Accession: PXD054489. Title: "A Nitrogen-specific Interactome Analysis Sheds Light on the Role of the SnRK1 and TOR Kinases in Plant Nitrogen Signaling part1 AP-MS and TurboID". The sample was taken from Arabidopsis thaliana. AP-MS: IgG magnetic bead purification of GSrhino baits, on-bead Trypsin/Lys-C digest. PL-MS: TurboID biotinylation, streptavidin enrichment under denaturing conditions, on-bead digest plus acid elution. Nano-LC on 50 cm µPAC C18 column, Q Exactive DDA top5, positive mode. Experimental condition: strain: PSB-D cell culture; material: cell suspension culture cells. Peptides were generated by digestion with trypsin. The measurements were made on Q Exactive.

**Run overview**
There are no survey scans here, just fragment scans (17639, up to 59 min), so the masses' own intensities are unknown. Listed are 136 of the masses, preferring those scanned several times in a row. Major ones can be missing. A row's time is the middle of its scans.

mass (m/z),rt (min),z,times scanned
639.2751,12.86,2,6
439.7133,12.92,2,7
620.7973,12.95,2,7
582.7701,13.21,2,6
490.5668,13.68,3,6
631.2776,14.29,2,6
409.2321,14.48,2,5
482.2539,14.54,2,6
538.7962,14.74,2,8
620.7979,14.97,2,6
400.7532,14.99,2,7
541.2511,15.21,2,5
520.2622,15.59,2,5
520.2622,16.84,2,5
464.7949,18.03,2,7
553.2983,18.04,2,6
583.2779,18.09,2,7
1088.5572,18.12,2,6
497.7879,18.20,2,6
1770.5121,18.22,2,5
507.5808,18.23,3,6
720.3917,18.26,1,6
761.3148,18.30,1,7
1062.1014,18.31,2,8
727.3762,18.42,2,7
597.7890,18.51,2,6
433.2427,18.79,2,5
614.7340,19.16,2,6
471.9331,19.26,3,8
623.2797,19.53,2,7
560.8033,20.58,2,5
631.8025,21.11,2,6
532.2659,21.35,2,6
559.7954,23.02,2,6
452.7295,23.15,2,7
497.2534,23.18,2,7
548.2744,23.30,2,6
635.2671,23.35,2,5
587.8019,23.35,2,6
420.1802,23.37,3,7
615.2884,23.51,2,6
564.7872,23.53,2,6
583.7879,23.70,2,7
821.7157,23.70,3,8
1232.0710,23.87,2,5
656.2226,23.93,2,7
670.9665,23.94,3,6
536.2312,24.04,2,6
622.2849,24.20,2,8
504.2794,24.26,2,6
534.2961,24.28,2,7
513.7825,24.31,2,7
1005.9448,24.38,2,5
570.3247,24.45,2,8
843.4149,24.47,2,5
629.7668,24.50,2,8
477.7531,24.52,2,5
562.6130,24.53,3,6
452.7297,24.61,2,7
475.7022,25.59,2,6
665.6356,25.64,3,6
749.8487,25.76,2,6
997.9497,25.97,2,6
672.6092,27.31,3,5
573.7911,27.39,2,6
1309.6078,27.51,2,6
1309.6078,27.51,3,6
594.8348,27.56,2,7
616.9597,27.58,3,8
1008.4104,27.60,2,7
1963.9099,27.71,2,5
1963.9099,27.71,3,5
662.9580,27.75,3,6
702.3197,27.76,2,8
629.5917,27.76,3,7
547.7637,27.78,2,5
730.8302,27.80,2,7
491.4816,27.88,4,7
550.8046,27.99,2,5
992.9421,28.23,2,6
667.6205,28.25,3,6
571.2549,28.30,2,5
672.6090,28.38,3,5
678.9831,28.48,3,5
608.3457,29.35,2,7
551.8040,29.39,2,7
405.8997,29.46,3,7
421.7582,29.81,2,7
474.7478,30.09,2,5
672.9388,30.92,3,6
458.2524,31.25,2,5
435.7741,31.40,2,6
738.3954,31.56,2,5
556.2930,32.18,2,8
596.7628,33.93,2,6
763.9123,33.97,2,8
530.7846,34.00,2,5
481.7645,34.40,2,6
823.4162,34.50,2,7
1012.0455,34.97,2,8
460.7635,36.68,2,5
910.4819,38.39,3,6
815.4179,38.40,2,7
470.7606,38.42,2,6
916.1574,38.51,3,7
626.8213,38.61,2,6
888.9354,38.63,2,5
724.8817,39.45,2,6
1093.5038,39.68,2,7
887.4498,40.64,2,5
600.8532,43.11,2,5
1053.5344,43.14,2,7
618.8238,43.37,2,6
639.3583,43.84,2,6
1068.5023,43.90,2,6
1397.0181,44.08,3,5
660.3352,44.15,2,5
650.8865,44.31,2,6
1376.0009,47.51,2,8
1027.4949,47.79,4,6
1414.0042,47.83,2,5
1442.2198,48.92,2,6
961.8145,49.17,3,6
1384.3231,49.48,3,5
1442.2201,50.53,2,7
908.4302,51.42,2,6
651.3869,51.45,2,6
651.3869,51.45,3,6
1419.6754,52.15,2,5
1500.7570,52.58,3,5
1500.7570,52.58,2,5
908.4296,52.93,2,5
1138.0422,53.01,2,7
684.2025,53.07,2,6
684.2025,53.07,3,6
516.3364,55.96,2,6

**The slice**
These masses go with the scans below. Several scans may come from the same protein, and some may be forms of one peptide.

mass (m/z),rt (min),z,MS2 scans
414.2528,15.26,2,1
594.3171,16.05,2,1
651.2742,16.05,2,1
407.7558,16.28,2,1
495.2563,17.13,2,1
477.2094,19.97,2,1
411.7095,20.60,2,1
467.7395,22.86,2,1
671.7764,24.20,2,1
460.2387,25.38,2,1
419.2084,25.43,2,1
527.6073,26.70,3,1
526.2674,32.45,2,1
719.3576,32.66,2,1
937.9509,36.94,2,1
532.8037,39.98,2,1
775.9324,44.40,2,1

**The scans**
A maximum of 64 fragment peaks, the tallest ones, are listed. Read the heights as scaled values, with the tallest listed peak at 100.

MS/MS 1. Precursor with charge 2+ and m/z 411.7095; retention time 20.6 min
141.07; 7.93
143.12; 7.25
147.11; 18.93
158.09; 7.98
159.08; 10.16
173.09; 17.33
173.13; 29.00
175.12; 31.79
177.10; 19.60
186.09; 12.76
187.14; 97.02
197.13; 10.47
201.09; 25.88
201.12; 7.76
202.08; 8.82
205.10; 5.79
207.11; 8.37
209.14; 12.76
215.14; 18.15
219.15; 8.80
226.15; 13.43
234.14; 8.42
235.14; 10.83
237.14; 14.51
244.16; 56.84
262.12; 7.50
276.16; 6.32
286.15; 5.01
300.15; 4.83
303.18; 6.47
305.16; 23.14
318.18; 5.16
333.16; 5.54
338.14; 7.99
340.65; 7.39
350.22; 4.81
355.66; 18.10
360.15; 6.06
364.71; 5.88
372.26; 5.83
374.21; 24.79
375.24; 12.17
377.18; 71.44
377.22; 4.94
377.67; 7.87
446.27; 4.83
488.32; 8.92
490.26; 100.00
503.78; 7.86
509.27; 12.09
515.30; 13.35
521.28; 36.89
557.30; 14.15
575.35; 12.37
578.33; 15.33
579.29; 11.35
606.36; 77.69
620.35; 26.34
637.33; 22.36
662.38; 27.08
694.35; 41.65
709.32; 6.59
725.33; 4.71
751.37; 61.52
Peptide candidates:
1. AGGFISDR (high, 99%)
Source protein: DNA-directed RNA polymerase I subunit 1 (NRPA1, Q9SVY0)
Matched peaks:
- 175.12: y1
- 377.18: y3
- 490.26: y4
- 637.33: y5
- 694.35: y6
- 751.37: y7
- 186.09: b3
- 333.16: b4
- 360.15: y3-NH3
- 158.09: a3
- 305.16: a4
- 262.12: int. GGF
- 318.18: int. GFI

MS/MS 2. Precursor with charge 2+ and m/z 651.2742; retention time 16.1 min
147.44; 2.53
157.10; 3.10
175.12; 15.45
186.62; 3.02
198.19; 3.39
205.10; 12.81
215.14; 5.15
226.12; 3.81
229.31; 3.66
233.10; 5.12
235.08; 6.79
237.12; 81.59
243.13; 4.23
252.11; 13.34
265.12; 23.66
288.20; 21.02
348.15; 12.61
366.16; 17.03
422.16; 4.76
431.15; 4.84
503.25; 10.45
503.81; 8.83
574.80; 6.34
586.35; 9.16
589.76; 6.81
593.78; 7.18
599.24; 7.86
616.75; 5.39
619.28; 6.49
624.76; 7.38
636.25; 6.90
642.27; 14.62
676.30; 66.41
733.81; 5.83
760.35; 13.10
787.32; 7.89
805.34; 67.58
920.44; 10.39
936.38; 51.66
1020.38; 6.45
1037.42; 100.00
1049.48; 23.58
Peptide candidates:
1. TYTMEGSNQDR (high, 99%)
Source protein: Kinesin-like protein KIN-14B (KIN14B, Q9FKP4)
Matched peaks:
- 175.12: y1
- 619.28: y5
- 676.30: y6
- 805.34: y7
- 936.38: y8
- 1037.42: y9
- 265.12: b2
- 366.16: b3
- 787.32: y7-H2O
- 348.15: b3-H2O
- 237.12: a2
- 205.10: int. TM-CO
- 233.10: int. TM

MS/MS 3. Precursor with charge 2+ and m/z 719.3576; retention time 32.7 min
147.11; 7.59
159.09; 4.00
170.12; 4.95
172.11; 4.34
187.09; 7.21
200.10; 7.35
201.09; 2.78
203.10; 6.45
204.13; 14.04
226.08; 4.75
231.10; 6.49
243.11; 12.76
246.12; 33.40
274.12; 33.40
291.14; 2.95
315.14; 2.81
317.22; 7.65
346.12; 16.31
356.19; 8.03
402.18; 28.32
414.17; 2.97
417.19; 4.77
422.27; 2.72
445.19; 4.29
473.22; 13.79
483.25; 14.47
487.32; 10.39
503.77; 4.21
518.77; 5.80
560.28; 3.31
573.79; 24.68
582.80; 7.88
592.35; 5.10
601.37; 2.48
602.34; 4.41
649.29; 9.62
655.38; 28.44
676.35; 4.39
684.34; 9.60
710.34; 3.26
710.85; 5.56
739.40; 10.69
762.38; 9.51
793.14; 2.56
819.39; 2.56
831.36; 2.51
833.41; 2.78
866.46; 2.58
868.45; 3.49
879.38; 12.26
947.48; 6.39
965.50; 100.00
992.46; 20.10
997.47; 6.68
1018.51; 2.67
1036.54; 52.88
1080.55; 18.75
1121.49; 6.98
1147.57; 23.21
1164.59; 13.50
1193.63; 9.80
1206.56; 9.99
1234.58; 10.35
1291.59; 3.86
Peptide candidates:
1. SWQAPEHDGLLGK (high, 99%)
Source protein: Chorismate synthase (CBE1, Q56YR0)
Matched peaks:
- 147.11: y1
- 204.13: y2
- 317.22: y3
- 487.32: y5
- 602.34: y6
- 739.40: y7
- 868.45: y8
- 965.50: y9
- 483.25: y9++
- 1036.54: y10
- 518.77: y10++
- 1164.59: y11
- 582.80: y11++
- 274.12: b2
- 402.18: b3
- 473.22: b4
- 1121.49: b10
- 1234.58: b11
- 1291.59: b12
- 1147.57: y11-NH3
- 573.79: y11-H2O++
- 246.12: a2
- 710.34: precursor-H2O++
- 710.85: precursor-NH3++
- 172.11: int. QA-CO
- 200.10: int. QA
- 315.14: int. WQ
- 649.29: int. PEHDGL
- 159.09: imm. W
Looks chimeric with: NQIITEAEDFKK (2+, m/z 718.37): b2 243.11, b3 356.19, y3 422.27, y9 1080.55, y10 1193.63

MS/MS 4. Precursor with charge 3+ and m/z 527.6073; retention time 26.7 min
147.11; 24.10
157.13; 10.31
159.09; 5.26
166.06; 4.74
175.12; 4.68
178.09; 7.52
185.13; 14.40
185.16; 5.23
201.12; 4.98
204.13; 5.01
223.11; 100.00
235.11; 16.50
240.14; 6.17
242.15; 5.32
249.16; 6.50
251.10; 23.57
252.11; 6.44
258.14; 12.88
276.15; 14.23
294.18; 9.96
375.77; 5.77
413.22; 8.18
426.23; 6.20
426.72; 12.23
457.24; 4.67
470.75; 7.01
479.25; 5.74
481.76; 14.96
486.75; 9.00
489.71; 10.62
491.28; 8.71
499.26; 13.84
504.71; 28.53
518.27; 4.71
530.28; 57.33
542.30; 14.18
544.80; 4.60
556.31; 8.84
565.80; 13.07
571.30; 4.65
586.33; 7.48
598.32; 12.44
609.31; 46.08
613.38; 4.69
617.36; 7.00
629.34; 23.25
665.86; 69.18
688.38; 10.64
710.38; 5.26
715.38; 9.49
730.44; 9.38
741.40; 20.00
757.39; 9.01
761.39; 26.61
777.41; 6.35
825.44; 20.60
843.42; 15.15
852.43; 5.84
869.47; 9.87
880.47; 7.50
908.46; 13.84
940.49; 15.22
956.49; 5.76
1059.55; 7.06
Peptide candidates:
1. SYLSAPHHAELVEK (high, 99%)
Source protein: MA3 DOMAIN-CONTAINING TRANSLATION REGULATORY FACTOR 1 (MRF1, Q94BR1)
Matched peaks:
- 147.11: y1
- 276.15: y2
- 617.36: y5
- 688.38: y6
- 825.44: y7
- 413.22: y7++
- 481.76: y8++
- 1059.55: y9
- 530.28: y9++
- 565.80: y10++
- 609.31: y11++
- 665.86: y12++
- 251.10: b2
- 258.14: y2-H2O
- 223.11: a2
- 201.12: int. LS

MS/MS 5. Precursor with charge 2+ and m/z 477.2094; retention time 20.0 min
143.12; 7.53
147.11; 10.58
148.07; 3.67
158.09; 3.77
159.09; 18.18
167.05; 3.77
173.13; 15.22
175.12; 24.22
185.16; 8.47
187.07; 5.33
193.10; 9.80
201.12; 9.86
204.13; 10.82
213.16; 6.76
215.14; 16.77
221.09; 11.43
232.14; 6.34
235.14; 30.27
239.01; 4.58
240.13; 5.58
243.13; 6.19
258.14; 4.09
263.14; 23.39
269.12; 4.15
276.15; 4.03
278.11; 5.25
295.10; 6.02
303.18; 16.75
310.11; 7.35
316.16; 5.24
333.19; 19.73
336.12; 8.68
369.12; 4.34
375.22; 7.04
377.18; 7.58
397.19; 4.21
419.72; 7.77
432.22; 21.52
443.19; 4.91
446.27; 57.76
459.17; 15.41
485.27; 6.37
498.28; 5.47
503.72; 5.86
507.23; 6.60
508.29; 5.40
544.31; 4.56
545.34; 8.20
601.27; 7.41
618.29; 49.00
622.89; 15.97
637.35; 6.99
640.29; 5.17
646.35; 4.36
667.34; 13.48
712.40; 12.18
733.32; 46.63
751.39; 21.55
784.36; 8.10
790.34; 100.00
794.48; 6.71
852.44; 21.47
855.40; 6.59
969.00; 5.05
Peptide candidates:
1. YGDWEQR (high, 99%)
Source protein: Succinate dehydrogenase assembly factor 4, mitochondrial (Q9FJX4)
Matched peaks:
- 175.12: y1
- 303.18: y2
- 432.22: y3
- 618.29: y4
- 733.32: y5
- 790.34: y6
- 221.09: b2
- 336.12: b3
- 158.09: y1-NH3
- 601.27: y4-NH3
- 193.10: a2

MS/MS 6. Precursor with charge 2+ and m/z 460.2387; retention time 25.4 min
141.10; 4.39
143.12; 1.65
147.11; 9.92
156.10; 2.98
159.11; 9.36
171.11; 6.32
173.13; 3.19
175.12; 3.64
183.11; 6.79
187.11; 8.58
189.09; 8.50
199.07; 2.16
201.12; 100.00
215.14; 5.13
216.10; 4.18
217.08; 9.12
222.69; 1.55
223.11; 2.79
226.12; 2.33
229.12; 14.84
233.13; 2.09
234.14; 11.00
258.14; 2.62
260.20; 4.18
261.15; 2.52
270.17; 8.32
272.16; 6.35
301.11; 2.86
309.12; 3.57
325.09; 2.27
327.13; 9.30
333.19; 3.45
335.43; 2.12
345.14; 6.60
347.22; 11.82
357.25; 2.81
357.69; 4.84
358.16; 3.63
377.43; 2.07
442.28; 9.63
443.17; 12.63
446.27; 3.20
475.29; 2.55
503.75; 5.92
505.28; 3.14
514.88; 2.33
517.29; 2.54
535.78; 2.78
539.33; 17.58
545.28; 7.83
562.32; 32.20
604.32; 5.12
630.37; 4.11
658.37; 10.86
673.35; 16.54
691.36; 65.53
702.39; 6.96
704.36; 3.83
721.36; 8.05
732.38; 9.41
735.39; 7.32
Peptide candidates:
1. DLESQLSK (high, 99%)
Source protein: Kinesin-like protein KIN-14B (KIN14B, Q9FKP4)
Matched peaks:
- 147.11: y1
- 234.14: y2
- 347.22: y3
- 475.29: y4
- 562.32: y5
- 691.36: y6
- 229.12: b2
- 358.16: b3
- 545.28: y5-NH3
- 673.35: y6-H2O
- 201.12: a2
- 189.09: int. ES-CO
- 199.07: int. ES-H2O
- 216.10: int. SQ
- 217.08: int. ES
- 327.13: int. ESQ-H2O
- 345.14: int. ESQ

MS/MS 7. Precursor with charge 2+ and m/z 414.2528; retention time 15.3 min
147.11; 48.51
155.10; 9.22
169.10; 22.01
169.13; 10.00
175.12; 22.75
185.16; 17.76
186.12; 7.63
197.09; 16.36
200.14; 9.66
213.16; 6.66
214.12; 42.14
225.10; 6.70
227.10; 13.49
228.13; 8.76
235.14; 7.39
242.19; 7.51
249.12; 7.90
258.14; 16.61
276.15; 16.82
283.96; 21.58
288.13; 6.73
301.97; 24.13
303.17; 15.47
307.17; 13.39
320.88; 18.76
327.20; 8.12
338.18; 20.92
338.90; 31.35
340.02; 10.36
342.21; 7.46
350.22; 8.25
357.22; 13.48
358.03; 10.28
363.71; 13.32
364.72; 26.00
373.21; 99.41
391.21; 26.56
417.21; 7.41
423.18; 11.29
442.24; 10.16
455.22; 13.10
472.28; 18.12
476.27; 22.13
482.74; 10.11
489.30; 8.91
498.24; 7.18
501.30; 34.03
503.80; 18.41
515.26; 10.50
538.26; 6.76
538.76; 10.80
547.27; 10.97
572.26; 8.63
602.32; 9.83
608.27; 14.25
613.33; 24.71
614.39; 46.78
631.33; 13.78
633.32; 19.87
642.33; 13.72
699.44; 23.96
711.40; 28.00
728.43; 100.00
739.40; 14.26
Peptide candidates:
1. VNLKPEK (high, 99%)
Source protein: Kinesin-like protein KIN-14B (KIN14B, Q9FKP4)
Matched peaks:
- 147.11: y1
- 276.15: y2
- 373.21: y3
- 501.30: y4
- 614.39: y5
- 728.43: y6
- 364.72: y6++
- 214.12: b2
- 327.20: b3
- 258.14: y2-H2O
- 711.40: y6-NH3
- 197.09: b2-NH3
- 186.12: a2
- 200.14: int. NL-CO
- 227.10: int. PE
- 228.13: int. NL
- 242.19: int. LK

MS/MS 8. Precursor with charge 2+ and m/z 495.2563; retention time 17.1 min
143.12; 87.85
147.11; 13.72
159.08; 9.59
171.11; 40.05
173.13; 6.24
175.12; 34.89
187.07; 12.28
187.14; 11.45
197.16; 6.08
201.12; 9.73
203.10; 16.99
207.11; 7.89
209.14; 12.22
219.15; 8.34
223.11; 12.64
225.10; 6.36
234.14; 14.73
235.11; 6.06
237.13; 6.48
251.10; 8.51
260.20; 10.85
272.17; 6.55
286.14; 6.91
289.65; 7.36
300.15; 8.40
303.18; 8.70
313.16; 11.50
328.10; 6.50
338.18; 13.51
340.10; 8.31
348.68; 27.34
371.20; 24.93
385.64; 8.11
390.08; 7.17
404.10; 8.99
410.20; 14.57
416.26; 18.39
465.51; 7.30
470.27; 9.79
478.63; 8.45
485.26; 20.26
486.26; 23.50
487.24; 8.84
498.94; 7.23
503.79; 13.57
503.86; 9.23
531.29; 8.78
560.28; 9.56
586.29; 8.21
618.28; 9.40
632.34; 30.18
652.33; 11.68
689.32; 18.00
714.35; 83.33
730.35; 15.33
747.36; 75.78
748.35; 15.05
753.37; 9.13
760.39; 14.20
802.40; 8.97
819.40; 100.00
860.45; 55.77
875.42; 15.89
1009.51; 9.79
Peptide candidates:
1. AVADYVHSK (high, 99%)
Source protein: Alpha-galactosidase 1 (AGAL1, Q9FT97)
Matched peaks:
- 147.11: y1
- 234.14: y2
- 371.20: y3
- 470.27: y4
- 748.35: y6
- 819.40: y7
- 410.20: y7++
- 171.11: b2
- 730.35: y6-H2O
- 143.12: a2
- 286.14: int. VAD

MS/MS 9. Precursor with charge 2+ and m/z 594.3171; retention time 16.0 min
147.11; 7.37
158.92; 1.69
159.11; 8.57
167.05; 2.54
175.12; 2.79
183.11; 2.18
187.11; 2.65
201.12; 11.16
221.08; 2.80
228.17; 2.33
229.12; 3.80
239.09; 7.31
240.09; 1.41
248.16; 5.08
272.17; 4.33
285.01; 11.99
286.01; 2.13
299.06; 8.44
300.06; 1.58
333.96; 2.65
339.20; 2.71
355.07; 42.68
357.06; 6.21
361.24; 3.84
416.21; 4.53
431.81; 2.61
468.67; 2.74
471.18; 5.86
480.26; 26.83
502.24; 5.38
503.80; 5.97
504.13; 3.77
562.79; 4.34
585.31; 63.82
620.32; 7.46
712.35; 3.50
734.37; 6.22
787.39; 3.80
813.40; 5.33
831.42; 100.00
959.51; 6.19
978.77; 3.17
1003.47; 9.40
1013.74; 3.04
Peptide candidates:
1. EVKPNSGDLTK (high, 99%)
Source protein: DNA-directed RNA polymerase I subunit 1 (NRPA1, Q9SVY0)
Matched peaks:
- 147.11: y1
- 248.16: y2
- 361.24: y3
- 620.32: y6
- 734.37: y7
- 831.42: y8
- 416.21: y8++
- 959.51: y9
- 480.26: y9++
- 229.12: b2
- 712.35: b7
- 813.40: y8-H2O
- 339.20: b3-H2O
- 201.12: a2
- 585.31: precursor-H2O++
- 228.17: int. VK
- 471.18: int. PNSGD

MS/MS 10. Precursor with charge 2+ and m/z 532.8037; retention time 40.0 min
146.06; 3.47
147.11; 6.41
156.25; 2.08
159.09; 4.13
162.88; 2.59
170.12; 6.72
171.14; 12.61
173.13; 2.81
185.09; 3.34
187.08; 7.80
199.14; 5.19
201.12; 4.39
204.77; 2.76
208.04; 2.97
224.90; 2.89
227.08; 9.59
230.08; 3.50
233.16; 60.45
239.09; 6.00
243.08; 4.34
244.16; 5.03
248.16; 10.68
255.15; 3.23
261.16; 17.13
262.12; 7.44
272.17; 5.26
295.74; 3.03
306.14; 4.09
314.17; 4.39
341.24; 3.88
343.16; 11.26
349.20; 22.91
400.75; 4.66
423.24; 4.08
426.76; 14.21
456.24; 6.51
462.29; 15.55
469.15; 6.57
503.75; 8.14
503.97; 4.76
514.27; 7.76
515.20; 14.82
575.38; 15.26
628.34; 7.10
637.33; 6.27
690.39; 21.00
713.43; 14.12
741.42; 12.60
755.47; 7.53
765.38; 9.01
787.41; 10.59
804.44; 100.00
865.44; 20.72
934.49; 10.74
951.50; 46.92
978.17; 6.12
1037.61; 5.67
Peptide candidates:
1. LFNDLLTTK (high, 99%)
Source protein: Kinesin-like protein KIN-14B (KIN14B, Q9FKP4)
Matched peaks:
- 147.11: y1
- 248.16: y2
- 349.20: y3
- 462.29: y4
- 575.38: y5
- 690.39: y6
- 804.44: y7
- 951.50: y8
- 261.16: b2
- 787.41: y7-NH3
- 934.49: y8-NH3
- 233.16: a2
- 230.08: int. ND
- 262.12: int. FN
- 343.16: int. NDL
- 456.24: int. NDLL

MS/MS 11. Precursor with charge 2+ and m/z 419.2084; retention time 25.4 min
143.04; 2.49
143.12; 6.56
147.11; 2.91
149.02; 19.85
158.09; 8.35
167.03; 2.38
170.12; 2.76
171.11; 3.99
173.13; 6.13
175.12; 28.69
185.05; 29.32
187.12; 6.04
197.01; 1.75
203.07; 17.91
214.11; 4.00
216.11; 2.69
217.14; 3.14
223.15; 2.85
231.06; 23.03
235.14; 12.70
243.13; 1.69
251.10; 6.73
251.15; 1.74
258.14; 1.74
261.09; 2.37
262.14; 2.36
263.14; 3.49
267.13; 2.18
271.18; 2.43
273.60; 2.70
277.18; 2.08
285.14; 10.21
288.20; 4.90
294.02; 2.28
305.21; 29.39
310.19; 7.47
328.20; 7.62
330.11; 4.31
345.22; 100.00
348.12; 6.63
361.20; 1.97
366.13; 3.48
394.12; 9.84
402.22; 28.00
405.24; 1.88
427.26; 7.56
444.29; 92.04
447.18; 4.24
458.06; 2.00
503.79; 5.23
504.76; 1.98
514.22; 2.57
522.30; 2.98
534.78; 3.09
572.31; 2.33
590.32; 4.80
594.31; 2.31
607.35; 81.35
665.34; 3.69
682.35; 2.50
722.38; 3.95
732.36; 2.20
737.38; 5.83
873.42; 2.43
Peptide candidates:
1. DDYVGLR (high, 99%)
Source protein: Kinesin-like protein KIN-14B (KIN14B, Q9FKP4) (or a close relative)
Matched peaks:
- 175.12: y1
- 288.20: y2
- 345.22: y3
- 444.29: y4
- 607.35: y5
- 722.38: y6
- 231.06: b2
- 394.12: b3
- 158.09: y1-NH3
- 271.18: y2-NH3
- 328.20: y3-NH3
- 427.26: y4-NH3
- 590.32: y5-NH3
- 203.07: a2
- 366.13: a3
- 143.12: int. GL-CO
- 171.11: int. GL
- 235.14: int. YV-CO
- 263.14: int. YV

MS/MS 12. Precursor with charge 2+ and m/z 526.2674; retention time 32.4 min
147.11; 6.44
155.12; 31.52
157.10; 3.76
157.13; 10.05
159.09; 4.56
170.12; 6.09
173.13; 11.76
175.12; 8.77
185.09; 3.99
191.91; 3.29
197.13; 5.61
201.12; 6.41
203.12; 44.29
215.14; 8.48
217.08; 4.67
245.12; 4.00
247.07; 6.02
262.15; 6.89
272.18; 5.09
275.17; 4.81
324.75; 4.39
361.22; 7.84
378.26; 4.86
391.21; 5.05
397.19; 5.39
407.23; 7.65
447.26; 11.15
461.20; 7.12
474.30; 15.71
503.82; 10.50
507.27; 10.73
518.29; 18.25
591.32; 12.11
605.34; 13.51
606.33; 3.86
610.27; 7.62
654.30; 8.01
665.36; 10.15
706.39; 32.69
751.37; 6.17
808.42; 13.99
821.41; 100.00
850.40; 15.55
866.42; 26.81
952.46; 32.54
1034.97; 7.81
Peptide candidates:
1. VMDTMLVSR (high, 99%)
Source protein: Kinesin-like protein KIN-14B (KIN14B, Q9FKP4) (or a close relative)
Matched peaks:
- 175.12: y1
- 262.15: y2
- 361.22: y3
- 474.30: y4
- 605.34: y5
- 706.39: y6
- 821.41: y7
- 952.46: y8
- 245.12: y2-NH3
- 203.12: a2
- 217.08: int. DT
- 247.07: int. MD
- 461.20: int. DTML

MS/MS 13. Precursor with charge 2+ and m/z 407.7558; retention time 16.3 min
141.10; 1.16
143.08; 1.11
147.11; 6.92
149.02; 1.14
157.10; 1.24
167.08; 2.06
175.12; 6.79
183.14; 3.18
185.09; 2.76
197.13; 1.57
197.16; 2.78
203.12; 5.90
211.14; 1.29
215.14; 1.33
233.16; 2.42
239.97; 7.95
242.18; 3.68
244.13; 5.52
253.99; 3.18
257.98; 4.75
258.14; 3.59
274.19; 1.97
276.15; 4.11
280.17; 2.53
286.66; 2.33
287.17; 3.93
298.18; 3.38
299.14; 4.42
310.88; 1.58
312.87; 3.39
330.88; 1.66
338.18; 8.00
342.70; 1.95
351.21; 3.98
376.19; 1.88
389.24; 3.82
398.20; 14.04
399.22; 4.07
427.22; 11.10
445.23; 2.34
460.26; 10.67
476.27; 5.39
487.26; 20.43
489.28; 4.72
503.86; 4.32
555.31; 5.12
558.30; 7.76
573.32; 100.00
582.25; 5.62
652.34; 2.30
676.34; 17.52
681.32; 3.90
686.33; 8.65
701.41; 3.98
Peptide candidates:
1. IKPSLEK (high, 99%)
Source protein: Calcyclin-binding protein (At1g30070, F4I4Q9)
Matched peaks:
- 147.11: y1
- 276.15: y2
- 389.24: y3
- 476.27: y4
- 573.32: y5
- 287.17: y5++
- 701.41: y6
- 351.21: y6++
- 242.18: b2
- 258.14: y2-H2O
- 555.31: y5-H2O
- 342.70: y6-NH3++
- 157.10: int. PS-CO
- 167.08: int. PS-H2O
- 185.09: int. PS
- 280.17: int. PSL-H2O
- 298.18: int. PSL
- 427.22: int. PSLE

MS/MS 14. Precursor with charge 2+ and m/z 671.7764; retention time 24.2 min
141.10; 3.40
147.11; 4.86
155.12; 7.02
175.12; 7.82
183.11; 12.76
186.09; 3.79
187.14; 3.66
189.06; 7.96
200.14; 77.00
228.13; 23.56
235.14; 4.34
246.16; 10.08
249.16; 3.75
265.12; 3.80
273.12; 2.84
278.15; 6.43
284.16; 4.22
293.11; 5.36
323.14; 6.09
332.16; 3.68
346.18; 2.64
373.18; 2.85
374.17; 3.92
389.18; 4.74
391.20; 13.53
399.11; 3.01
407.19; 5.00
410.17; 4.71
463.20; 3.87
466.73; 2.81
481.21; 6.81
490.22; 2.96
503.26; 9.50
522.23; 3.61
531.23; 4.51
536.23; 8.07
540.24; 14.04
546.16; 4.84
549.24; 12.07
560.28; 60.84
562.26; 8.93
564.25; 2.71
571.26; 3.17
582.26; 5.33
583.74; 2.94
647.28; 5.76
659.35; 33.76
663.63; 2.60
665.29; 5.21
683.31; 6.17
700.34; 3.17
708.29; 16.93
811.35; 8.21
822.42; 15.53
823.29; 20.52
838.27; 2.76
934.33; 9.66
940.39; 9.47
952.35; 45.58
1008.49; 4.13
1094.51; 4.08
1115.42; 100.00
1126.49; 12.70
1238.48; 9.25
Peptide candidates:
1. NLYEDGDEEMK (high, 99%)
Source protein: Calcyclin-binding protein (At1g30070, F4I4Q9)
Matched peaks:
- 147.11: y1
- 278.15: y2
- 407.19: y3
- 536.23: y4
- 708.29: y6
- 952.35: y8
- 1115.42: y9
- 228.13: b2
- 391.20: b3
- 389.18: y3-H2O
- 934.33: y8-H2O
- 373.18: b3-H2O
- 374.17: b3-NH3
- 200.14: a2
- 265.12: int. YE-CO
- 293.11: int. YE

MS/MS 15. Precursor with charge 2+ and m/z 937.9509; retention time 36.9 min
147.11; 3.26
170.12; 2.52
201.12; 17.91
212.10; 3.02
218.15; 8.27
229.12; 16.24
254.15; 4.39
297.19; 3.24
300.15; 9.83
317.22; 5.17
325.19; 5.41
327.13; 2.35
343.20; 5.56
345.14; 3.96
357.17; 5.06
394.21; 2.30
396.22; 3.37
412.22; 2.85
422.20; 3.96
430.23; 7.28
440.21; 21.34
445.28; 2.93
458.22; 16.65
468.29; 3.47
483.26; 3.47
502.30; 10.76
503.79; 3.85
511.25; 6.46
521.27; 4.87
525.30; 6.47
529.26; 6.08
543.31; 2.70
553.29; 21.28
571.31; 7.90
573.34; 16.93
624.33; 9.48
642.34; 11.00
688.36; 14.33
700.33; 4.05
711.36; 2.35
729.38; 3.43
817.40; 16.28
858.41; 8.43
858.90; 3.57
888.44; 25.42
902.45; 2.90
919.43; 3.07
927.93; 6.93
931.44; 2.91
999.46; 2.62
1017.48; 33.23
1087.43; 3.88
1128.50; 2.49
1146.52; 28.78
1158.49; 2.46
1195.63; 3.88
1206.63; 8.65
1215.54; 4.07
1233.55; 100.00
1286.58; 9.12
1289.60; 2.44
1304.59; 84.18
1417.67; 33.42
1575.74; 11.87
Peptide candidates:
1. DIAGTLASEEAEDAGQVAK (high, 99%)
Source protein: Kinesin-like protein KIN-14B (KIN14B, Q9FKP4)
Matched peaks:
- 147.11: y1
- 218.15: y2
- 317.22: y3
- 445.28: y4
- 502.30: y5
- 573.34: y6
- 688.36: y7
- 817.40: y8
- 888.44: y9
- 1017.48: y10
- 1146.52: y11
- 1233.55: y12
- 1304.59: y13
- 1417.67: y14
- 1575.74: y16
- 229.12: b2
- 300.15: b3
- 357.17: b4
- 458.22: b5
- 571.31: b6
- 642.34: b7
- 729.38: b8
- 858.41: b9
- 999.46: y10-H2O
- 1128.50: y11-H2O
- 1215.54: y12-H2O
- 1286.58: y13-H2O
- 700.33: y14-H2O++
- 440.21: b5-H2O
- 553.29: b6-H2O
- 624.33: b7-H2O
- 711.36: b8-H2O
- 201.12: a2
- 430.23: a5
- 543.31: a6
- 343.20: int. IAGT

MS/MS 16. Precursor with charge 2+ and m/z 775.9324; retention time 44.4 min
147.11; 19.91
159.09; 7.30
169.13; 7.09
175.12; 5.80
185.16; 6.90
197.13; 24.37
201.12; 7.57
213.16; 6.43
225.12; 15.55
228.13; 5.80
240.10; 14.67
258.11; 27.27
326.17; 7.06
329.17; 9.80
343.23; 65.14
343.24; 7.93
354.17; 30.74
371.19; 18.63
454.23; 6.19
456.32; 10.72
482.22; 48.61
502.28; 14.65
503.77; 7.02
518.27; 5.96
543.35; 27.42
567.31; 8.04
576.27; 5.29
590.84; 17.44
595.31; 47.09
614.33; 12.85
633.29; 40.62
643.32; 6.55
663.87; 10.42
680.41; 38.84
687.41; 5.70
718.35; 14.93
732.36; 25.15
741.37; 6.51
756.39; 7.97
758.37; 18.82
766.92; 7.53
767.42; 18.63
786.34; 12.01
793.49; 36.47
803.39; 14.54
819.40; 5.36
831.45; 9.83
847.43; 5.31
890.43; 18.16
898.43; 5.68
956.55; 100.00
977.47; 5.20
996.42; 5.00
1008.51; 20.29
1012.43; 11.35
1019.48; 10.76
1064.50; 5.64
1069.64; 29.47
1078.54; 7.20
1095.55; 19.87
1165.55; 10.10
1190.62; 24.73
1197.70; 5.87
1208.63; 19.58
Peptide candidates:
1. (pyro)-QIEQIYLHSLPVK (high, 99%)
Source protein: Small ribosomal subunit protein uS5x (RPS2C, P49688)
Matched peaks:
- 147.11: y1
- 343.23: y3
- 456.32: y4
- 543.35: y5
- 680.41: y6
- 793.49: y7
- 956.55: y8
- 1069.64: y9
- 1197.70: y10
- 663.87: y11++
- 225.12: b2
- 354.17: b3
- 482.22: b4
- 595.31: b5
- 758.37: b6
- 1008.51: b8
- 1095.55: b9
- 1208.63: b10
- 590.84: y10-NH3++
- 1190.62: b10-H2O
- 197.13: a2
- 326.17: a3
- 454.23: a4
- 567.31: a5
- 766.92: precursor-H2O++
- 767.42: precursor-NH3++
- 201.12: int. SL
- 240.10: int. EQ-H2O
- 258.11: int. EQ
- 371.19: int. IEQ

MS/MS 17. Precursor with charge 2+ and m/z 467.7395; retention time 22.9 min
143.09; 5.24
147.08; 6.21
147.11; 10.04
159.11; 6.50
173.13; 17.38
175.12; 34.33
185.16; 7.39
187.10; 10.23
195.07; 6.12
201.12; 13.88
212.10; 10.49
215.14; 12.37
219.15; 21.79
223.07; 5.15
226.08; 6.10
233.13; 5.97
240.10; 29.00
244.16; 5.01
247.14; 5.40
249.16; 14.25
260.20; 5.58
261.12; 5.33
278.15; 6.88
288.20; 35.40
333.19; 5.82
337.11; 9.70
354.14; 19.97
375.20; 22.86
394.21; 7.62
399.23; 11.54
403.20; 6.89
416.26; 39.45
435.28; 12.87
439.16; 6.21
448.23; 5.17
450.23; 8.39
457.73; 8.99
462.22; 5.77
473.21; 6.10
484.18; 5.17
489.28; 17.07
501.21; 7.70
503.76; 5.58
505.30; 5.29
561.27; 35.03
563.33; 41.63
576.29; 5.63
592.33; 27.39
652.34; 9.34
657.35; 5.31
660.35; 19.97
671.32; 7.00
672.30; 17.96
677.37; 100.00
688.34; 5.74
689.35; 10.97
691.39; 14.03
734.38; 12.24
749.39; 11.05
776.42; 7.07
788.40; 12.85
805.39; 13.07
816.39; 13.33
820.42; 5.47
Peptide candidates:
1. EQNFQLR (high, 99%)
Source protein: Kinesin-like protein KIN-14B (KIN14B, Q9FKP4)
Matched peaks:
- 175.12: y1
- 288.20: y2
- 416.26: y3
- 563.33: y4
- 677.37: y5
- 399.23: y3-NH3
- 660.35: y5-NH3
- 788.40: y6-NH3
- 240.10: b2-H2O
- 354.14: b3-H2O
- 501.21: b4-H2O

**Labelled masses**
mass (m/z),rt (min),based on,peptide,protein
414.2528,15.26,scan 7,VNLKPEK,KIN14B
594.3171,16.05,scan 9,EVKPNSGDLTK,NRPA1
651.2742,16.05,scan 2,TYTMEGSNQDR,KIN14B
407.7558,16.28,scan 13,IKPSLEK,Calcyclin-binding protein (F4I4Q9)
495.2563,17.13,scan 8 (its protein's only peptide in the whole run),AVADYVHSK,AGAL1 (rests on one peptide)
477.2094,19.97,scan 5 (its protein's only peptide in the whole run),YGDWEQR,"Succinate dehydrogenase assembly factor 4, mitochondrial (Q9FJX4) (rests on one peptide)"
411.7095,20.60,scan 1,AGGFISDR,NRPA1
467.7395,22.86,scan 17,EQNFQLR,KIN14B
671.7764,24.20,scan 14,NLYEDGDEEMK,Calcyclin-binding protein (F4I4Q9)
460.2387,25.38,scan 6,DLESQLSK,KIN14B
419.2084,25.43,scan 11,DDYVGLR,KIN14B (or a close relative)
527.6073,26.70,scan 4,SYLSAPHHAELVEK,MRF1
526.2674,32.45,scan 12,VMDTMLVSR,KIN14B (or a close relative)
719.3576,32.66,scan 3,SWQAPEHDGLLGK,CBE1
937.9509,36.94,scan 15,DIAGTLASEEAEDAGQVAK,KIN14B
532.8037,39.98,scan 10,LFNDLLTTK,KIN14B
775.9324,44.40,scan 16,(pyro)-QIEQIYLHSLPVK,RPS2C

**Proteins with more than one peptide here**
- Scans 1 and 9: 2 peptides of DNA-directed RNA polymerase I subunit 1 (NRPA1, Q9SVY0). These scans cover residues 754-764 and 991-998 of its 1670 residues.
- Scans 2, 6, 7, 10, 11, 12, 15 and 17: 8 peptides of Kinesin-like protein KIN-14B (KIN14B, Q9FKP4). These scans cover residues 70-76, 128-136, 226-236, 541-547, 580-587, 772-780, 842-848 and 982-1000 of its 1264 residues. 2 of the peptides could also come from a close relative.
- Scans 13 and 14: 2 peptides of Calcyclin-binding protein (At1g30070, F4I4Q9). These scans cover residues 177-183 and 197-207 of its 229 residues.